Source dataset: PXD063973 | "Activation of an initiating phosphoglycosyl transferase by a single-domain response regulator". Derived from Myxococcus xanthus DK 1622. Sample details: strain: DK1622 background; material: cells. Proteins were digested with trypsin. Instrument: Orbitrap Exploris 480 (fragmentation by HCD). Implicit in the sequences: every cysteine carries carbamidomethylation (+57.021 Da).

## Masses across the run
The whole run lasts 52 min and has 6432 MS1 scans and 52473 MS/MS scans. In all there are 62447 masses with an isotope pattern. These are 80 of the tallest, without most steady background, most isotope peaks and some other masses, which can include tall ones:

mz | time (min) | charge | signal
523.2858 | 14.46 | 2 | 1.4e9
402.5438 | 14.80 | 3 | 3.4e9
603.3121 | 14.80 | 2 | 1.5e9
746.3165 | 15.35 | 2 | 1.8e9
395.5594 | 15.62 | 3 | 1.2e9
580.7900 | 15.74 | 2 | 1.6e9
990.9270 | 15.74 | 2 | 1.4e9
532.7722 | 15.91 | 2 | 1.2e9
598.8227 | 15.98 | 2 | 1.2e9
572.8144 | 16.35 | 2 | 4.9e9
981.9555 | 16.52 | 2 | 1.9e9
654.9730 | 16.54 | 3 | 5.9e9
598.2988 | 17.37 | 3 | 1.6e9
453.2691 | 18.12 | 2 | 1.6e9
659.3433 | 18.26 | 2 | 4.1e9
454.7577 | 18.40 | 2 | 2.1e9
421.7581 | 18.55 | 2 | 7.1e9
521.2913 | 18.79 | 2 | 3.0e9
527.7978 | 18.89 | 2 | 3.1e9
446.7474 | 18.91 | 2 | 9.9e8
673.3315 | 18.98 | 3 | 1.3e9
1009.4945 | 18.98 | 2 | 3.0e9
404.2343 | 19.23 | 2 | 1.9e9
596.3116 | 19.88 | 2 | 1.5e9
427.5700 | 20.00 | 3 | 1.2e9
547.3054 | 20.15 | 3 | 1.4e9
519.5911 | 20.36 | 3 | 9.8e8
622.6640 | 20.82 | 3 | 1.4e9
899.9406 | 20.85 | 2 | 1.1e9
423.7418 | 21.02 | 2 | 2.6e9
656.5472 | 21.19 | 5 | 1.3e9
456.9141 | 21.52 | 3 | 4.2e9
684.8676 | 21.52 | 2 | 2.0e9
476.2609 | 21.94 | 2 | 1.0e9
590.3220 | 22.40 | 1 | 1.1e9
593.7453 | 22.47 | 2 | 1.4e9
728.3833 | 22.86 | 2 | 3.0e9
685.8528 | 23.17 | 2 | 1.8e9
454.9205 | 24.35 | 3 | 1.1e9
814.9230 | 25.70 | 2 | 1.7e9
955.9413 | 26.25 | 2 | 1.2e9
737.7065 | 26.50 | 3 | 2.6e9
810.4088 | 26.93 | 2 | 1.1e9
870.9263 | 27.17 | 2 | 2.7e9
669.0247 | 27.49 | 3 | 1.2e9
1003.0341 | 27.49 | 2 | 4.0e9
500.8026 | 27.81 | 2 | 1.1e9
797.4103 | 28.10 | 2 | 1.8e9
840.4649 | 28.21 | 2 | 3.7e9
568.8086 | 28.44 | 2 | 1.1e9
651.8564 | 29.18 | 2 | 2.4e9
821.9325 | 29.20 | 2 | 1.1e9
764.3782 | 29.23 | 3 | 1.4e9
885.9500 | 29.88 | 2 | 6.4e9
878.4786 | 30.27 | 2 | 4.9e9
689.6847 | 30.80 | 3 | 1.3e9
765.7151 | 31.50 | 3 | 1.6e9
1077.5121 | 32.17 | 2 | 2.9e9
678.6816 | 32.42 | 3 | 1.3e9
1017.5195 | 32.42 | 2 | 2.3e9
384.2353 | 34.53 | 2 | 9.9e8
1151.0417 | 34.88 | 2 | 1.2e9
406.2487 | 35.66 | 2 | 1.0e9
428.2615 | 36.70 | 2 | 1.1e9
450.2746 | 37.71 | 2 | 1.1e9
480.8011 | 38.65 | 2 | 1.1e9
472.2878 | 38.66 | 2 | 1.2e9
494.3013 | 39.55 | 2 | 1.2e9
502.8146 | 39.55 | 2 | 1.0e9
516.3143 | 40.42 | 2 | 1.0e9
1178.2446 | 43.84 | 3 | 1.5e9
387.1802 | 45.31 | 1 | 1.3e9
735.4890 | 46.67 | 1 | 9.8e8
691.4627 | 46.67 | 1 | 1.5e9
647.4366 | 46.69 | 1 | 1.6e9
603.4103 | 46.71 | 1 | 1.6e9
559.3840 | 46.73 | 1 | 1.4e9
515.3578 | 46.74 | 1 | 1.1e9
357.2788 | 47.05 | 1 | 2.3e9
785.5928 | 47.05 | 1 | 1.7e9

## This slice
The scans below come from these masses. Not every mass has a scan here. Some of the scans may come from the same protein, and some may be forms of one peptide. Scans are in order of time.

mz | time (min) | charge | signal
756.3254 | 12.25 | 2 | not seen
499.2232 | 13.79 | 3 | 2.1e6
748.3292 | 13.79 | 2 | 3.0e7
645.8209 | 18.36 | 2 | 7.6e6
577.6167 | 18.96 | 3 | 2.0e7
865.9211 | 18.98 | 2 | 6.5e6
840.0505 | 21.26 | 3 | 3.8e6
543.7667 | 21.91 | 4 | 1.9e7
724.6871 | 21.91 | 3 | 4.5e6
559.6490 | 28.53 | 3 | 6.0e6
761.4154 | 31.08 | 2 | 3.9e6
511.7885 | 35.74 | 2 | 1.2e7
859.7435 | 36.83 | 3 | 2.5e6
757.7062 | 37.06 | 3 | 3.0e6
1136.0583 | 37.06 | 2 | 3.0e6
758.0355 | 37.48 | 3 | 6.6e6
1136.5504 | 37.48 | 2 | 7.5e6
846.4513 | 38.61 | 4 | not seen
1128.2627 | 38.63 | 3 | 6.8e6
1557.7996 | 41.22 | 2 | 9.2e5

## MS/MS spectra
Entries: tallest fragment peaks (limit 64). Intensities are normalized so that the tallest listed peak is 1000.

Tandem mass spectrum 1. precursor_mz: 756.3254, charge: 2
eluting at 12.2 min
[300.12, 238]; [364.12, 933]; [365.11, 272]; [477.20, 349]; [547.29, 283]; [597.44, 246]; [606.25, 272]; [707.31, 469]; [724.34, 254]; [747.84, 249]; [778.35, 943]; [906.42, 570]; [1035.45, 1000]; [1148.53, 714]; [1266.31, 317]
What it could be:
#1 M[+15.9949]SELEQACSAGNAK: 90%
From: Dipeptidyl-peptidase (MXAN_3774, Q1D5W7)
Peak labels: y10 1035.45; y8 778.35; b3 364.12; y11 1148.53; y9 906.42; y7 707.31; b4 477.20; y6 547.29; b5 606.25; b3-CH4SO 300.12

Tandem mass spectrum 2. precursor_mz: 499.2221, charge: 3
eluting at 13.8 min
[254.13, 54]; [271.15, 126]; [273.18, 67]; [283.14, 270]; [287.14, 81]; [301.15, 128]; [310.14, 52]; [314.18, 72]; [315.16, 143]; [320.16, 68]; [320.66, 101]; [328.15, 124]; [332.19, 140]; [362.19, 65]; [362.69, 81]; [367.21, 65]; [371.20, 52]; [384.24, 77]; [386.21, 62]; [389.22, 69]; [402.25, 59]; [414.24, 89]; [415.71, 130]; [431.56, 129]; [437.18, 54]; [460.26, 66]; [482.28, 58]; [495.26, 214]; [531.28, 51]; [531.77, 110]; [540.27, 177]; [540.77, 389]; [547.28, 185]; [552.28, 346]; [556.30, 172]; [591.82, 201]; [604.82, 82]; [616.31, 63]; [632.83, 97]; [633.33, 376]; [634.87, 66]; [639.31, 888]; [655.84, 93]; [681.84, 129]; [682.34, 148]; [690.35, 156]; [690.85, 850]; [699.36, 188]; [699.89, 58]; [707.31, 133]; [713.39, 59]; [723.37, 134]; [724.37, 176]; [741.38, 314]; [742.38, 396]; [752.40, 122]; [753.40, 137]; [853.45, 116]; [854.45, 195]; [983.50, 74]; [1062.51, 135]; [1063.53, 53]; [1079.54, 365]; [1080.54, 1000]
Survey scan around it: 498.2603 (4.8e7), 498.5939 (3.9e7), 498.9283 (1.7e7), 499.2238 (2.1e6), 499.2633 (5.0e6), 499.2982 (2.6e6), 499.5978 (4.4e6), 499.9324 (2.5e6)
What it could be:
#1 MSELEQACSAGNAK: 90%
From: Dipeptidyl-peptidase (MXAN_3774, Q1D5W7)
Peak labels: y6 547.28; y3-NH3 315.16; y3 332.19; y7 707.31; y3-H2O 314.18; y4 389.22; y5 460.26
Likely co-fragmented peptide: LDGKPETLSGYQGK [z=3] - b4 414.24; y4 495.26; y5 552.28; y6 639.31; b7 741.38; y7 752.40; y8 853.45; y10 1079.54

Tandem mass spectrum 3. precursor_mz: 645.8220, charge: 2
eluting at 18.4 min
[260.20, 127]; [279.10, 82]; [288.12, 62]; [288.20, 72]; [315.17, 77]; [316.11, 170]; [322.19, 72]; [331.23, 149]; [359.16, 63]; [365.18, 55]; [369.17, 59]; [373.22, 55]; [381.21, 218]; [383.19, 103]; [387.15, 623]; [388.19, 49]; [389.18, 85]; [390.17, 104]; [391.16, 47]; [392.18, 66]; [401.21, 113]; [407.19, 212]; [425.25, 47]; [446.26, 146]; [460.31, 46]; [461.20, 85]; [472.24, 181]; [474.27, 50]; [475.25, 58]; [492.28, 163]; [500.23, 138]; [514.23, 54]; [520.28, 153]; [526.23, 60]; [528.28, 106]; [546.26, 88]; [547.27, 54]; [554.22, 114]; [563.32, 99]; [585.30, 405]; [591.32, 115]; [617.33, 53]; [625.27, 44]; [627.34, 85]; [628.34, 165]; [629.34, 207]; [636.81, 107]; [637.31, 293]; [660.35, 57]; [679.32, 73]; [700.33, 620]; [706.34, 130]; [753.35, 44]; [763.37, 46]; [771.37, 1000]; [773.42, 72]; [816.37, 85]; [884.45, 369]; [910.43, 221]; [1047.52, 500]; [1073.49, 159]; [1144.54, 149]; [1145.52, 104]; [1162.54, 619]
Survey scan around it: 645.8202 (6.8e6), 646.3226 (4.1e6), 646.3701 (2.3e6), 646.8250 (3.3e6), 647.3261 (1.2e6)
What it could be:
#1 KDYIAN[+0.9840]GFYAK: 99%
From: Dipeptidyl-peptidase (MXAN_3774, Q1D5W7)
Peak labels: y7 771.37; y6 700.33; y10 1162.54; y9 1047.52; y5 585.30; y8 884.45; prec-NH3(2+) 637.31; b8 910.43; y3 381.21; b3 407.19; a4 492.28; b9 1073.49; b4 520.28; b10 1144.54; b6 706.34; b5 591.32; prec-H2O(2+) 636.81; y4 528.28; b3-NH3 390.17; y10-NH3 1145.52; a5 563.32; b3-H2O 389.18; internal-DY 279.10; internal-DYI 392.18; internal-AN[+0.9840]GF 391.16; b7 763.37

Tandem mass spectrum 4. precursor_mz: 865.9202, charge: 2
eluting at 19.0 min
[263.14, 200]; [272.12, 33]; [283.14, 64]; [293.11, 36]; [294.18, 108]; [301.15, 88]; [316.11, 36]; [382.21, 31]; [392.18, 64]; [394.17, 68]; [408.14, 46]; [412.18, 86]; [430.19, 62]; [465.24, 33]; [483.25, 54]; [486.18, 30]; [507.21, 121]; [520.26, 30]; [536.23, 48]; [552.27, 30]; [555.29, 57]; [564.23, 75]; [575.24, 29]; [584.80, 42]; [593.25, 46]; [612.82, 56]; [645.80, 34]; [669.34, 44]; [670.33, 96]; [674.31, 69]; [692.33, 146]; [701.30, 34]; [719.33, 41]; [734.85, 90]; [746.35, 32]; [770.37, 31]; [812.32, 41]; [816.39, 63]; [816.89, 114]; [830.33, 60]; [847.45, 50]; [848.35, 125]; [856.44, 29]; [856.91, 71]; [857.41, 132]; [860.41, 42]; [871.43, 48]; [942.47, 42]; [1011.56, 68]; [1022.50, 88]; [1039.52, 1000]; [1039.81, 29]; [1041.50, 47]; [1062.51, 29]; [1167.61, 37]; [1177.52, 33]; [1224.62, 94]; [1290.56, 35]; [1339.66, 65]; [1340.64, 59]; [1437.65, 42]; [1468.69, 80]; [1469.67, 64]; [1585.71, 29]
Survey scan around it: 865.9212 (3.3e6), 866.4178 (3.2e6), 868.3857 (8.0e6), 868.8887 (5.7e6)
What it could be:
#1 VYEDGKPATTNNFFK: 99%
From: Dipeptidyl-peptidase (MXAN_3774, Q1D5W7)
Peak labels: y9 1039.52; b2 263.14; b6 692.33; prec-NH3(2+) 857.41; b4 507.21; y2 294.18; y12(2+) 670.33; y11 1224.62; y13(2+) 734.85; internal-DGK 301.15; y9-NH3 1022.50; y13 1468.69; b5 564.23; prec-H2O(2+) 856.91; b6-H2O 674.31; y12 1339.66; b3 392.18; y14(2+) 816.39; internal-EDGK 430.19; y4 555.29; y11(2+) 612.82; a5 536.23; y7 871.43; internal-YED 408.14; y5 669.34; b13 1437.65; b8 860.41; y8 942.47; b13(2+) 719.33; y10 1167.61; internal-YE 293.11; b12(2+) 645.80; y6 770.37; y9(2+) 520.26; b10 1062.51

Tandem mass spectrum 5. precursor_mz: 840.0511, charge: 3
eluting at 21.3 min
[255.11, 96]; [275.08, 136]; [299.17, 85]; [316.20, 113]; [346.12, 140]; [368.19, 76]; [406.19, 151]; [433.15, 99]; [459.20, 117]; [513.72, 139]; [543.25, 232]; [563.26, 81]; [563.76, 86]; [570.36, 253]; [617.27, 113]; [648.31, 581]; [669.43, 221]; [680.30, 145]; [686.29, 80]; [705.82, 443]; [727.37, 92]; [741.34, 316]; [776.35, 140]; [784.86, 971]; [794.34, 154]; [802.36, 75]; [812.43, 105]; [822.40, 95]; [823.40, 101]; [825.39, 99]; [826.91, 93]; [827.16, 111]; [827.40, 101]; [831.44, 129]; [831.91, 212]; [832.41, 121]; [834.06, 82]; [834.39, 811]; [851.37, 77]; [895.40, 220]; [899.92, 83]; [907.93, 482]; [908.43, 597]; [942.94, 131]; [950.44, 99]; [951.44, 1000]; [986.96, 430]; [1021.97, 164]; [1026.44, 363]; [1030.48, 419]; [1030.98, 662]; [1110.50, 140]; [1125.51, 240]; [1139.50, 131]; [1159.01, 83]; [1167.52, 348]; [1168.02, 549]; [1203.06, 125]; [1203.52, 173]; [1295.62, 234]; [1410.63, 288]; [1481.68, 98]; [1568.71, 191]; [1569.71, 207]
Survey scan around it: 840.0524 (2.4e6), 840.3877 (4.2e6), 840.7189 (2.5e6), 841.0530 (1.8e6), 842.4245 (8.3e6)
What it could be:
#1 LAGGCSASFVSAN[+0.9840]GLVMTNHHCAR: 99%
From: Dipeptidyl-peptidase (MXAN_3774, Q1D5W7)
Peak labels: y17(2+) 951.44; y14(2+) 784.86; y15(2+) 834.39; y19(2+)+i 1030.98; y16(2+)+i 908.43; y11(2+) 648.31; y22(2+)+i 1168.02; y16(2+) 907.93; y12(2+) 705.82; y18(2+) 986.96; y19(2+) 1030.48; y8 1026.44; y22(2+) 1167.52; y13(2+) 741.34; y12 1410.63; y9 1125.51; y11 1295.62; y4 543.25; y7 895.40; y14+i 1569.71; y14 1568.71; y19-NH3(2+) 1021.97; y6 794.34; y3 406.19; y5 680.30; y14-NH3(2+) 776.35; y20(2+) 1110.50; internal-AGGC 346.12; y8(2+) 513.72; internal-GGC 275.08; y17-NH3(2+) 942.94; b5 459.20; b7 617.27; y15-H2O(2+) 825.39; b10 950.44; y13 1481.68; y9(2+)+i 563.76; b4 299.17; y22-NH3(2+) 1159.01; prec-H2O(3+) 834.06; y9(2+) 563.26; b8-H2O 686.29; b9 851.37; y23(3+) 802.36

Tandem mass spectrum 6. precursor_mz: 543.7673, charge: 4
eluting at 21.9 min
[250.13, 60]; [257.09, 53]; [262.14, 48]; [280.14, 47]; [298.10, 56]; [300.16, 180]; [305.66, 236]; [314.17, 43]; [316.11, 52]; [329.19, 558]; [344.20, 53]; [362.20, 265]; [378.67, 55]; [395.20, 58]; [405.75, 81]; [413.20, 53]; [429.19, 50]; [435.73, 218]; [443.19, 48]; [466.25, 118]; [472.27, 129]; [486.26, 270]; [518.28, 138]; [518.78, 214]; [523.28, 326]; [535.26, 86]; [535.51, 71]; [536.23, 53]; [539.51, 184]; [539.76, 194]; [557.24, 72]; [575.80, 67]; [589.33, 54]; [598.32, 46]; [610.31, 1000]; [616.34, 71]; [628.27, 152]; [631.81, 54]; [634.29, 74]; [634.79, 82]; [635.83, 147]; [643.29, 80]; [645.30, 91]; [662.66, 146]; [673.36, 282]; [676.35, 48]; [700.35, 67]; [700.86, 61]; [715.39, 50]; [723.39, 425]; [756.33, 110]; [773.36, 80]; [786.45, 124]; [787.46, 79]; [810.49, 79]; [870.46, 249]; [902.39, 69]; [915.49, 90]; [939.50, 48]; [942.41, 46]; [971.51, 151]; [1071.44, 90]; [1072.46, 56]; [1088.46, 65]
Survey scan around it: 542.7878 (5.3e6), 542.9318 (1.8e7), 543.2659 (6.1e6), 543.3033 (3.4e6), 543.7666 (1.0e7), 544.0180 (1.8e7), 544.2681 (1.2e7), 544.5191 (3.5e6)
What it could be:
#1 WSDKGAQEGELTFISGHPGR: 99%
From: Dipeptidyl-peptidase (MXAN_3774, Q1D5W7)
Peak labels: y6 610.31; y3 329.19; y7 723.39; y5 523.28; y9(2+) 486.26; y7(2+) 362.20; y8 870.46; y6(2+) 305.66; y8(2+) 435.73; prec-NH3(4+)+i 539.76; prec-NH3(4+) 539.51; internal-GEL 300.16; b6-NH3 628.27; y9 971.51; y12(2+) 635.83; y19(3+) 662.66; y4 466.25; b7-NH3 756.33; b6 645.30; b10-NH3 1071.44; b12-NH3(2+) 643.29; b7 773.36; b5-NH3 557.24; b8 902.39; y13(2+) 700.35; b10 1088.46; internal-EGE-H2O 298.10; b7-NH3(2+) 378.67; b10-NH3(2+) 536.23; internal-EGE 316.11; y5(2+) 262.14; b8-NH3(2+) 443.19; y11-H2O(2+) 598.32

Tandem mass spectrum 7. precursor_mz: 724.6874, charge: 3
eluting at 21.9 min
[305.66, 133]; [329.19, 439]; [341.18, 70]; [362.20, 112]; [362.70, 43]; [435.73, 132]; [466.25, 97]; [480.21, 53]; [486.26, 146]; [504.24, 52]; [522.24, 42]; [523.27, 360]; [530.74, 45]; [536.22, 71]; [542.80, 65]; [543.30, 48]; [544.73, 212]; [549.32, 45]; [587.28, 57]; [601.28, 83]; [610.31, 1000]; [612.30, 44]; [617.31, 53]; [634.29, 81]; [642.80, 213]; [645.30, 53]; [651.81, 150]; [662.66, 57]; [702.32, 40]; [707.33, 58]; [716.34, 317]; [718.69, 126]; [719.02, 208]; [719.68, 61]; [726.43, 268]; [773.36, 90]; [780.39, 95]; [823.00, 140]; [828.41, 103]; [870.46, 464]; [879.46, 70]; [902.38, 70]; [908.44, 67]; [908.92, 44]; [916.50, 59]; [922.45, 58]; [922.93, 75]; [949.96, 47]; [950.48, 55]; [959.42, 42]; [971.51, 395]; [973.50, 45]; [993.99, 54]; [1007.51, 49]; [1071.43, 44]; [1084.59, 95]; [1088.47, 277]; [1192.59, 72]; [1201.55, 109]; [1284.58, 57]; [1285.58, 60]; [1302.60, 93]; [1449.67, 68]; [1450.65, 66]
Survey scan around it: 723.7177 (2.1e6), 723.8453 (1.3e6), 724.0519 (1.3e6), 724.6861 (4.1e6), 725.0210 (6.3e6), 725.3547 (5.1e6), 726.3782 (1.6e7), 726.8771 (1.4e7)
The same neutral mass as scan 6, in a different charge state and at about the same time. Recurring here: scan 6's y6, y6(2+), y7(2+), y8, y8(2+), y9, y9(2+) and y19(3+).
What it could be:
#1 WSDKGAQEGELTFISGHPGR: 99%
From: Dipeptidyl-peptidase (MXAN_3774, Q1D5W7)
Peak labels: y6 610.31; y8 870.46; y3 329.19; y9 971.51; y5 523.27; b10 1088.47; b12-H2O(2+) 642.80; b10(2+) 544.73; prec-NH3(3+) 719.02; b12(2+) 651.81; y9(2+) 486.26; y6(2+) 305.66; y8(2+) 435.73; prec-H2O(3+) 718.69; y7(2+) 362.20; b11 1201.55; y16(2+) 828.41; y4 466.25; y10 1084.59; b12 1302.60; b7 773.36; b11(2+) 601.28; b10-NH3(2+) 536.22; b13 1449.67; y10(2+) 542.80; b12-NH3 1285.58; y19(3+) 662.66; b12-H2O 1284.58; b6 645.30; b9(2+) 480.21; b10-NH3 1071.43; b9 959.42

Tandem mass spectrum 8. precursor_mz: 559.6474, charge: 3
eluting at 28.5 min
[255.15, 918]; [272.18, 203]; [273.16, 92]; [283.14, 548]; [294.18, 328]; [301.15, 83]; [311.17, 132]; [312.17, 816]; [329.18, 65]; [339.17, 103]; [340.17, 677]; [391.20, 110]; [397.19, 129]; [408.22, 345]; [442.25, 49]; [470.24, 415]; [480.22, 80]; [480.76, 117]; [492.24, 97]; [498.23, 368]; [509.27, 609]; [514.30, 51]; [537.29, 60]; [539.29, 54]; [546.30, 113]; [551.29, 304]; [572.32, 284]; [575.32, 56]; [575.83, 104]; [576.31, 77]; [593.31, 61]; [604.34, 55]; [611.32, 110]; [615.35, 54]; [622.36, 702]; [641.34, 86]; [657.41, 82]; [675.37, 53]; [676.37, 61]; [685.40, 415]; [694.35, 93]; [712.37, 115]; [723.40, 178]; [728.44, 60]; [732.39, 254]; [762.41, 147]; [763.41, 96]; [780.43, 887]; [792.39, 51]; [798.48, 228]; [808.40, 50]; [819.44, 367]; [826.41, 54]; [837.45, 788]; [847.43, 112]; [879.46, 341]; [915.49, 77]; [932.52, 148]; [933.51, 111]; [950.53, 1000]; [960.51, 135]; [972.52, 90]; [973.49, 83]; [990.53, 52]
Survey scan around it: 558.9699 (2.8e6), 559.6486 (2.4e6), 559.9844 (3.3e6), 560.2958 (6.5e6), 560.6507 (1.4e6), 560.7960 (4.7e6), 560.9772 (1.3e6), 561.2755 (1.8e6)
What it could be:
#1 RISTNLLFGVENSVK: 90%
From: Dipeptidyl-peptidase (MXAN_3774, Q1D5W7)
Peak labels: b6 685.40; y8 879.46; b5 572.32; y7 732.39; b7 798.48; a6 657.41; y6-H2O(2+) 329.18; y6 675.37

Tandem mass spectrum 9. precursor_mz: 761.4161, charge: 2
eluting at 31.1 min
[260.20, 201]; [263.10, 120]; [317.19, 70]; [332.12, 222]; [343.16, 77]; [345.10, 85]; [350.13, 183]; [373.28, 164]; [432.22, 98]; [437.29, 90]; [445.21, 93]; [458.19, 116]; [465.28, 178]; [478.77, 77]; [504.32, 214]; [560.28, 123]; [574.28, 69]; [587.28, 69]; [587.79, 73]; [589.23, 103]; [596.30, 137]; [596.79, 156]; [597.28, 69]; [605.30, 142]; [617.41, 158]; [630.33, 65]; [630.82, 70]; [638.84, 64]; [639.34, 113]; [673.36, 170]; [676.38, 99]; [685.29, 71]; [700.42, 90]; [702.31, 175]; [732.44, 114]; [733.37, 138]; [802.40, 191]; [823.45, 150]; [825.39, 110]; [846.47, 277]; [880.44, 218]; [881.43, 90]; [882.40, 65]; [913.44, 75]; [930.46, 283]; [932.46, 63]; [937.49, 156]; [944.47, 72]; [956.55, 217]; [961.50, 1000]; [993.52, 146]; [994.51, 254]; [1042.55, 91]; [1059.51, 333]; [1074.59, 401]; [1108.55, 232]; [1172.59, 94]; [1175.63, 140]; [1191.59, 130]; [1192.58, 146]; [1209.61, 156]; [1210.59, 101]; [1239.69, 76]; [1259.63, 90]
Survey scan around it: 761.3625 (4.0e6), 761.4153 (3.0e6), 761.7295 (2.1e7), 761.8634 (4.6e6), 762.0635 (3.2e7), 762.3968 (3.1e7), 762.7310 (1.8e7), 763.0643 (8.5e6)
What it could be:
#1 ISTNLLFGVEN[+0.9840]SVK: 40%
From: Dipeptidyl-peptidase (MXAN_3774, Q1D5W7), if the peptide is right
Peak labels: b10 1074.59; b8 846.47; y8 880.44; y9 993.52; y7 733.37; b11-NH3 1172.59; b12-NH3 1259.63

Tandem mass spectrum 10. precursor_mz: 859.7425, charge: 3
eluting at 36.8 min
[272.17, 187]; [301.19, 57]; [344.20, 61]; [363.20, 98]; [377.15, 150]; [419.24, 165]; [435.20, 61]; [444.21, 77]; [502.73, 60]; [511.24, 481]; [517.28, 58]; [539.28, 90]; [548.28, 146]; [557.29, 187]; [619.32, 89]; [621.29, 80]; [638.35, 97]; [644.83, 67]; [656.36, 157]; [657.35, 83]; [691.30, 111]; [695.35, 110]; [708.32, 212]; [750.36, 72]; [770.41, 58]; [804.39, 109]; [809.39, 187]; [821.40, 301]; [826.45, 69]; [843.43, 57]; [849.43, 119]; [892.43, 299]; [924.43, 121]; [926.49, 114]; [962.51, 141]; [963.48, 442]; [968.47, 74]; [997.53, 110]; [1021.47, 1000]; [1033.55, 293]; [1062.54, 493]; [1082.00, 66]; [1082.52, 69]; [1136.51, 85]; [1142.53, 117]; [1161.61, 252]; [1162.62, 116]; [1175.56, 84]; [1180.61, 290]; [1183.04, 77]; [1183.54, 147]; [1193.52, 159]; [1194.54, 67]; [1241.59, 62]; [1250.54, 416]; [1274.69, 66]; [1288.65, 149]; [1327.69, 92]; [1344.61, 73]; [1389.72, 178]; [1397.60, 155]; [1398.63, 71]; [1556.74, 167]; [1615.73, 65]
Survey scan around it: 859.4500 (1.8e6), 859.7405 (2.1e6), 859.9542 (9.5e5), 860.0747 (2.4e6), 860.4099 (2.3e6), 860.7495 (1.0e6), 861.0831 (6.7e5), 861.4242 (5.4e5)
What it could be:
#1 LVMAPEHAIAFFGGDPDNFEFPR: 99%
From: Dipeptidyl-peptidase (MXAN_3774, Q1D5W7)
Peak labels: y8 1021.47; y8(2+) 511.24; y11 1250.54; b10 1033.55; b11 1180.61; y6 809.39; y2 272.17; b15 1556.74; y3 419.24; y10 1193.52; y12 1397.60; internal-DNF 377.15; y21(2+)+i 1183.54; y4 548.28; b9 962.51; b8 849.43; y5 695.35; b12 1327.69; internal-PEHAIA 619.32; y9 1136.51; y21(2+) 1183.04; y19(2+) 1082.00; y14 1615.73; internal-APEH 435.20; b3 344.20; y8-NH3(2+) 502.73; b10(2+) 517.28
Likely co-fragmented peptide: SAAVDLVVAAISEESTR [z=2] - y3 363.20; b5 444.21; b6 557.29; y5 621.29; b7 656.36; y6 708.32; y7 821.40; y8 892.43; y9 963.48; y10 1062.54; y11 1161.61; y12 1274.69; y13 1389.72

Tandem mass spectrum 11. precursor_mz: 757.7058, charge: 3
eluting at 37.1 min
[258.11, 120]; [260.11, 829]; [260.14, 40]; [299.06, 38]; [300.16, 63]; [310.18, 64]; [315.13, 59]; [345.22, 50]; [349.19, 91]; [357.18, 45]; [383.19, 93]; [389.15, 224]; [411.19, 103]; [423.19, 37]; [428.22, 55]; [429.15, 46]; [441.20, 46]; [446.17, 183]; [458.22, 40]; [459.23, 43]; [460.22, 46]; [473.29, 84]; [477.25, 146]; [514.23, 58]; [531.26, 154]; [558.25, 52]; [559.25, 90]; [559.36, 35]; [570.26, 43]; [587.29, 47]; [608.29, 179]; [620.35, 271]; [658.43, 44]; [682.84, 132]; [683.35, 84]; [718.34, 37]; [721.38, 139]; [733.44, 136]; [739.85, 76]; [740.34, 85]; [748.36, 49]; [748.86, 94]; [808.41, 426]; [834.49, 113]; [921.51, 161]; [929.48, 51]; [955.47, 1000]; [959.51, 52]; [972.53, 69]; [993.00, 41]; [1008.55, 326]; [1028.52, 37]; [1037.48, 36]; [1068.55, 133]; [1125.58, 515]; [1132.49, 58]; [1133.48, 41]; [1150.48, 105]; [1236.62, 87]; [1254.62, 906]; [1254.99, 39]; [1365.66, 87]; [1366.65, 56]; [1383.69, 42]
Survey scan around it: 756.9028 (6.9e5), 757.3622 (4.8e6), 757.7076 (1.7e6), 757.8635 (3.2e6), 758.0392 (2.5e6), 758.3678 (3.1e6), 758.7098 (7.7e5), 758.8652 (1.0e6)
What it could be:
#1 QDLTFMENGGGLSSTLFQVAR: 99%
From: Dipeptidyl-peptidase (MXAN_3774, Q1D5W7)
Peak labels: y9 1008.55; y5 620.35; y8 921.51; y6 733.44; y7 834.49; b11 1150.48; y4 473.29; y3 345.22; b5-H2O 587.29; b4-NH3 441.20; b3 357.18; b4 458.22
Likely co-fragmented peptide: MQEGIFSLMQMAK [z=2] - b2 260.11; y3 349.19; b3 389.15; b4 446.17; y4 477.25; b5 559.25; y5 608.29; y6 721.38; y7 808.41; y8 955.47; b9 1037.48; y9 1068.55; y10 1125.58; y11 1254.62

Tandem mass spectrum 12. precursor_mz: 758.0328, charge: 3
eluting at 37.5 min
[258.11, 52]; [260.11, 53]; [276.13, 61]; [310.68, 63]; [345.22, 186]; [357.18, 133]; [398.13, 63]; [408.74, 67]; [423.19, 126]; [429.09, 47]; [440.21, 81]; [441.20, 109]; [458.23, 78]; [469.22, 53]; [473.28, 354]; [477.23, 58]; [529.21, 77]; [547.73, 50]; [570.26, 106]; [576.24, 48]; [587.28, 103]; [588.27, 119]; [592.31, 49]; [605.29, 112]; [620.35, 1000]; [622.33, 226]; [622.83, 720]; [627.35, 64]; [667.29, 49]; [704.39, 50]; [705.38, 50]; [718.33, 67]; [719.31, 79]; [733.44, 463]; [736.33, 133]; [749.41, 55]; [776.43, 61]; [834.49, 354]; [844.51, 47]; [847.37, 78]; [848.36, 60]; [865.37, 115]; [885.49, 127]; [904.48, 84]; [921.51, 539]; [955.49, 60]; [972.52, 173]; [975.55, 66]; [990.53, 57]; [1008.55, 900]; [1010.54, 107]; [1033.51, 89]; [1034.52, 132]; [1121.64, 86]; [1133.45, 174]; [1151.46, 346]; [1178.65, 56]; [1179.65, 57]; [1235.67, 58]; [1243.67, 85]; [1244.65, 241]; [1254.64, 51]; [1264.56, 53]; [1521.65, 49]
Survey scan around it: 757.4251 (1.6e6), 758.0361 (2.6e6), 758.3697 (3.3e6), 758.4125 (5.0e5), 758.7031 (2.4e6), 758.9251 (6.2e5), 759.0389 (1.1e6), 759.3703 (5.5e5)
Relative to scan 11, the neutral mass is about 0.98 Da heavier. Recurring here: that scan's b4, y3, y4, y5, y6, y7, y8 and y9. Shifted by that mass: that scan's b11 to 1151.46.
What it could be:
#1 QDLTFMEN[+0.9840]GGGLSSTLFQVAR: 95%
From: Dipeptidyl-peptidase (MXAN_3774, Q1D5W7)
Peak labels: y5 620.35; y9 1008.55; y8 921.51; y6 733.44; y4 473.28; y7 834.49; b11 1151.46; y3 345.22; b3 357.18; b6 736.33; b5-NH3 588.27; b7 865.37; b5 605.29; b4-NH3 441.20; b5-H2O 587.28; y10 1121.64; b4-H2O 440.21; b6-NH3 719.31; b7-H2O 847.37; b4 458.23; y7-H2O(2+) 408.74; b6-H2O 718.33; y5(2+) 310.68; internal-FQ 276.13; b7-NH3 848.36; y12 1235.67; y9-H2O 990.53; y11+i 1179.65; y11 1178.65; b12 1264.56; b15-H2O 1521.65

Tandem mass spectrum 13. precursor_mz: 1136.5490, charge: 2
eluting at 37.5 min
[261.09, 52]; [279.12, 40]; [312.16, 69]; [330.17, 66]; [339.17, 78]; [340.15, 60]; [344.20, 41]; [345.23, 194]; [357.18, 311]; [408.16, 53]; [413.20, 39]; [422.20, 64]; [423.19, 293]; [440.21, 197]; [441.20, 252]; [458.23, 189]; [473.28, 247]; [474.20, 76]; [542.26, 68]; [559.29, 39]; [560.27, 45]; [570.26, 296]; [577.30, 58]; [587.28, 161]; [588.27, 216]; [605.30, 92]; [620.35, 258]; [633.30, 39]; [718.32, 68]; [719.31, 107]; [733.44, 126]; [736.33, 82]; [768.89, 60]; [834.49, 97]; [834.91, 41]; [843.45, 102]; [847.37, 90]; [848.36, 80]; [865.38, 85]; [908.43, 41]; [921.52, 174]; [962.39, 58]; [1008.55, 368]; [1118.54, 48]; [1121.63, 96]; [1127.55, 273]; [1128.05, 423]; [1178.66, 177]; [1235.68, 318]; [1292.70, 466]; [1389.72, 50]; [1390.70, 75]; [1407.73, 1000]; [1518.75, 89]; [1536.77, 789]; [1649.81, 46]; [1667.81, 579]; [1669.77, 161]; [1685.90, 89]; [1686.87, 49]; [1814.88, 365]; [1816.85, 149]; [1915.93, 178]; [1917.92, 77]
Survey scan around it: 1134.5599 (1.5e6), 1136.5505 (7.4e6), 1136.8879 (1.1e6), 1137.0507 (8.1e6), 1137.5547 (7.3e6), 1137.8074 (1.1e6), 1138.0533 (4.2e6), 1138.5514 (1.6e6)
Same neutral mass as scan 12, at another charge and at about the same time. Shared peaks include that scan's y5, y6, y7, y8, y9, y10, y11 and y12.
What it could be:
#1 QDLTFMEN[+0.9840]GGGLSSTLFQVAR: 99%
From: Dipeptidyl-peptidase (MXAN_3774, Q1D5W7)
Peak labels: y14 1407.73; y15 1536.77; y16 1667.81; y13 1292.70; prec-H2O(2+)+i 1128.05; y9 1008.55; y17 1814.88; y12 1235.68; b3 357.18; prec-H2O(2+) 1127.55; y5 620.35; b4-NH3 441.20; y4 473.28; b5-NH3 588.27; b4-H2O 440.21; y3 345.23; b4 458.23; y18 1915.93; y11 1178.66; y8 921.52; b5-H2O 587.28; y6 733.44; b6-NH3 719.31; y7 834.49; y10 1121.63; b7-H2O 847.37; y15-H2O 1518.75; b7 865.38; b6 736.33; b7-NH3 848.36; b3-H2O 339.17; y14-NH3 1390.70; internal-DLT-H2O 312.16; b6-H2O 718.32; internal-DLT 330.17; y15(2+) 768.89; b3-NH3 340.15; b8-H2O 962.39; internal-FME 408.16; internal-ME 261.09; y14-H2O 1389.72; y16-H2O 1649.81; internal-FM 279.12

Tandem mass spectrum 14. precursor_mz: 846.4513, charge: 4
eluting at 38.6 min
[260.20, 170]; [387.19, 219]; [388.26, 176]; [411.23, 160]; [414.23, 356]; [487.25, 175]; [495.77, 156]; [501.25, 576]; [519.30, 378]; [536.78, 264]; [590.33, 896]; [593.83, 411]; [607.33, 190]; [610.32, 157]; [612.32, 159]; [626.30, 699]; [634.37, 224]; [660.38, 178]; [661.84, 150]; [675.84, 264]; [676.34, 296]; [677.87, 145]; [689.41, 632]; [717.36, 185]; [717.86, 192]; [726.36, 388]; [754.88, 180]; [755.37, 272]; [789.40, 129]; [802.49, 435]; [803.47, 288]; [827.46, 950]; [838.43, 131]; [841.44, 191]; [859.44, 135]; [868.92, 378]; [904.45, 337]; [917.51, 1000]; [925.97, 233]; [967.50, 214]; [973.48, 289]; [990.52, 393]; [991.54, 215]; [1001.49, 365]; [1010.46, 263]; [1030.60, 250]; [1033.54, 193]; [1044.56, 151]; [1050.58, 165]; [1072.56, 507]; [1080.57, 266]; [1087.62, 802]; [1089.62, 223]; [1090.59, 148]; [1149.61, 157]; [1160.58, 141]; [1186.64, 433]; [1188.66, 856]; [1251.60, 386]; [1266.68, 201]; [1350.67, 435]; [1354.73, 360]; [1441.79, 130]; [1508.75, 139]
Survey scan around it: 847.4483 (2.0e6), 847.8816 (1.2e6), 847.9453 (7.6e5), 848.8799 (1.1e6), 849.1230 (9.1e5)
What it could be:
#1 LREFNQANVPALEAQLFSPAPVYPELEIAR: 90%
From: Dipeptidyl-peptidase (MXAN_3774, Q1D5W7)
Peak labels: y7 827.46; b9 1072.56; y10 1186.64; y10(2+) 593.83; y8 990.52; y12 1354.73; y7(2+) 414.23; b8 973.48; b9(2+) 536.78; y9 1089.62; b15(2+) 841.44; b8(2+) 487.25; internal-PALE 411.23; b11-NH3(2+) 612.32; internal-PALEAQ 610.32; y8(2+) 495.77; a9 1044.56; y29(3+) 1090.59; y12(2+) 677.87; b7 859.44; y13 1441.79

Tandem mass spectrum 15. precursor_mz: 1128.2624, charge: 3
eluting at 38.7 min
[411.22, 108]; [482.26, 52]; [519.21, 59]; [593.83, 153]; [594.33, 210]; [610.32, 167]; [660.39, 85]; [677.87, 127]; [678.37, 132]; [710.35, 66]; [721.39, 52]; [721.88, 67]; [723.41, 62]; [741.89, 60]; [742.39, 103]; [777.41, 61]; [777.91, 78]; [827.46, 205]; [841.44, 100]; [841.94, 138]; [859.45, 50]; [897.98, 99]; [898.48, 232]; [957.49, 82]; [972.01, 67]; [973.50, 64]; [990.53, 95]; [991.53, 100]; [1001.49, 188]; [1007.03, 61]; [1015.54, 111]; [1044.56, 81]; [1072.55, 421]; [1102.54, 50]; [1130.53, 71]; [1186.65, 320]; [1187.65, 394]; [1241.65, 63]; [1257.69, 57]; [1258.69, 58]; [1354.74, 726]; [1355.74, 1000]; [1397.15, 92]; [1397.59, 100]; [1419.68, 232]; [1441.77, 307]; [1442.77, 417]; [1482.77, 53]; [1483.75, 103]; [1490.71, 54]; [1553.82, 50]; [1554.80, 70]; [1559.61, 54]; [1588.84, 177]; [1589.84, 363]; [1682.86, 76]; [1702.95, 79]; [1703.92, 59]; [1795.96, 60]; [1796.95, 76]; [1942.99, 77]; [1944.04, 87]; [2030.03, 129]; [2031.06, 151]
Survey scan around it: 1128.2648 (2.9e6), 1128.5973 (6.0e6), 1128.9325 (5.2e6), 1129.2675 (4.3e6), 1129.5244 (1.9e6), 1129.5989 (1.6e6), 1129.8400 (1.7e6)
The same neutral mass as scan 14, at another charge and at about the same time. Recurring here: scan 14's b15(2+), y7, y8, y10, y10(2+), y12, y12(2+) and y13.
What it could be:
#1 LREFNQANVPALEAQLFSPAPVYPELEIAR: 90%
From: Dipeptidyl-peptidase (MXAN_3774, Q1D5W7)
Peak labels: y12+i 1355.74; y12 1354.74; b9 1072.55; y13+i 1442.77; y10+i 1187.65; y10 1186.65; y13 1441.77; y10(2+)+i 594.33; y7 827.46; y14 1588.84; internal-PALEAQ 610.32; y10(2+) 593.83; b15(2+)+i 841.94; y12(2+)+i 678.37; y12(2+) 677.87; y18(2+) 1015.54; internal-PALE 411.22; b13(2+)+i 742.39; b15(2+) 841.44; y8+i 991.53; b16(2+) 897.98; y8 990.53; a9 1044.56; b14(2+)+i 777.91; y13(2+)+i 721.88; b14(2+) 777.41; y18-NH3(2+) 1007.03; b13(2+) 741.89; y11+i 1258.69; y11 1257.69; b13 1482.77; y13(2+) 721.39; internal-PALEA 482.26; b14 1553.82; b7 859.45

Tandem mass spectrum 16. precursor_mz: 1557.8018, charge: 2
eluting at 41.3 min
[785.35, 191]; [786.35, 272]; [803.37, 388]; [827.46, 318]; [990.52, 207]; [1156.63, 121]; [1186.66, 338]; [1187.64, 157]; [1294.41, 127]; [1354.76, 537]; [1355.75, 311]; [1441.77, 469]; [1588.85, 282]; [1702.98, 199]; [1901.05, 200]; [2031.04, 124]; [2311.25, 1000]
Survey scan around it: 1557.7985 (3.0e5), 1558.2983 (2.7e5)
What it could be:
#1 EFNQANVPALEAQLFSPAPVYPELEIAR selected as M+1: 90%
From: Dipeptidyl-peptidase (MXAN_3774, Q1D5W7)
Peak labels: y21 2311.25; y12 1354.76; y13 1441.77; b7 803.37; y10 1186.66; y7 827.46; y14 1588.85; b7-NH3 786.35; y8 990.52; y17 1901.05; b7-H2O 785.35

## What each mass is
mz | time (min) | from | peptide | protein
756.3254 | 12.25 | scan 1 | M[+15.9949]SELEQACSAGNAK | Dipeptidyl-peptidase (Q1D5W7)
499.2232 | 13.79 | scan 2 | MSELEQACSAGNAK | Dipeptidyl-peptidase (Q1D5W7)
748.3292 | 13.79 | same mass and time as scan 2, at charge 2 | MSELEQACSAGNAK | Dipeptidyl-peptidase (Q1D5W7)
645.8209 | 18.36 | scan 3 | KDYIAN[+0.9840]GFYAK | Dipeptidyl-peptidase (Q1D5W7)
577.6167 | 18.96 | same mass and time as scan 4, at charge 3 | VYEDGKPATTNNFFK | Dipeptidyl-peptidase (Q1D5W7)
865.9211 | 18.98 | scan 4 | VYEDGKPATTNNFFK | Dipeptidyl-peptidase (Q1D5W7)
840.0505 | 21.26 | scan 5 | LAGGCSASFVSAN[+0.9840]GLVMTNHHCAR | Dipeptidyl-peptidase (Q1D5W7)
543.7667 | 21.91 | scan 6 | WSDKGAQEGELTFISGHPGR | Dipeptidyl-peptidase (Q1D5W7)
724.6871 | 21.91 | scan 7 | WSDKGAQEGELTFISGHPGR | Dipeptidyl-peptidase (Q1D5W7)
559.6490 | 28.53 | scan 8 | RISTNLLFGVENSVK | Dipeptidyl-peptidase (Q1D5W7)
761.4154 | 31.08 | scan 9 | ISTNLLFGVEN[+0.9840]SVK (only a guess) | Dipeptidyl-peptidase (Q1D5W7), if the peptide is right
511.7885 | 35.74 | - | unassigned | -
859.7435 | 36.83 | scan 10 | LVMAPEHAIAFFGGDPDNFEFPR | Dipeptidyl-peptidase (Q1D5W7)
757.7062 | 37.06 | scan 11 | QDLTFMENGGGLSSTLFQVAR | Dipeptidyl-peptidase (Q1D5W7)
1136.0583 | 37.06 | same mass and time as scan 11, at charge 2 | QDLTFMENGGGLSSTLFQVAR | Dipeptidyl-peptidase (Q1D5W7)
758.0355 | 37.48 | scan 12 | QDLTFMEN[+0.9840]GGGLSSTLFQVAR | Dipeptidyl-peptidase (Q1D5W7)
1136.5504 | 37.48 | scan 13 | QDLTFMEN[+0.9840]GGGLSSTLFQVAR | Dipeptidyl-peptidase (Q1D5W7)
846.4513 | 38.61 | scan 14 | LREFNQANVPALEAQLFSPAPVYPELEIAR | Dipeptidyl-peptidase (Q1D5W7)
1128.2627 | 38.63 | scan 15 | LREFNQANVPALEAQLFSPAPVYPELEIAR | Dipeptidyl-peptidase (Q1D5W7)
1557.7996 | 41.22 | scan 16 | EFNQANVPALEAQLFSPAPVYPELEIAR selected as M+1 | Dipeptidyl-peptidase (Q1D5W7)

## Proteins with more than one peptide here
- Scans 1, 2, 3, 4, 5, 6, 7, 8, 10, 11, 12, 13, 14, 15 and 16: 10 peptides of Dipeptidyl-peptidase (MXAN_3774, Q1D5W7). These scans cover residues 73-96, 107-117, 163-176, 203-225, 235-269, 313-327, 385-405 and 422-451 of its 714 residues. Scan 9 may belong here too.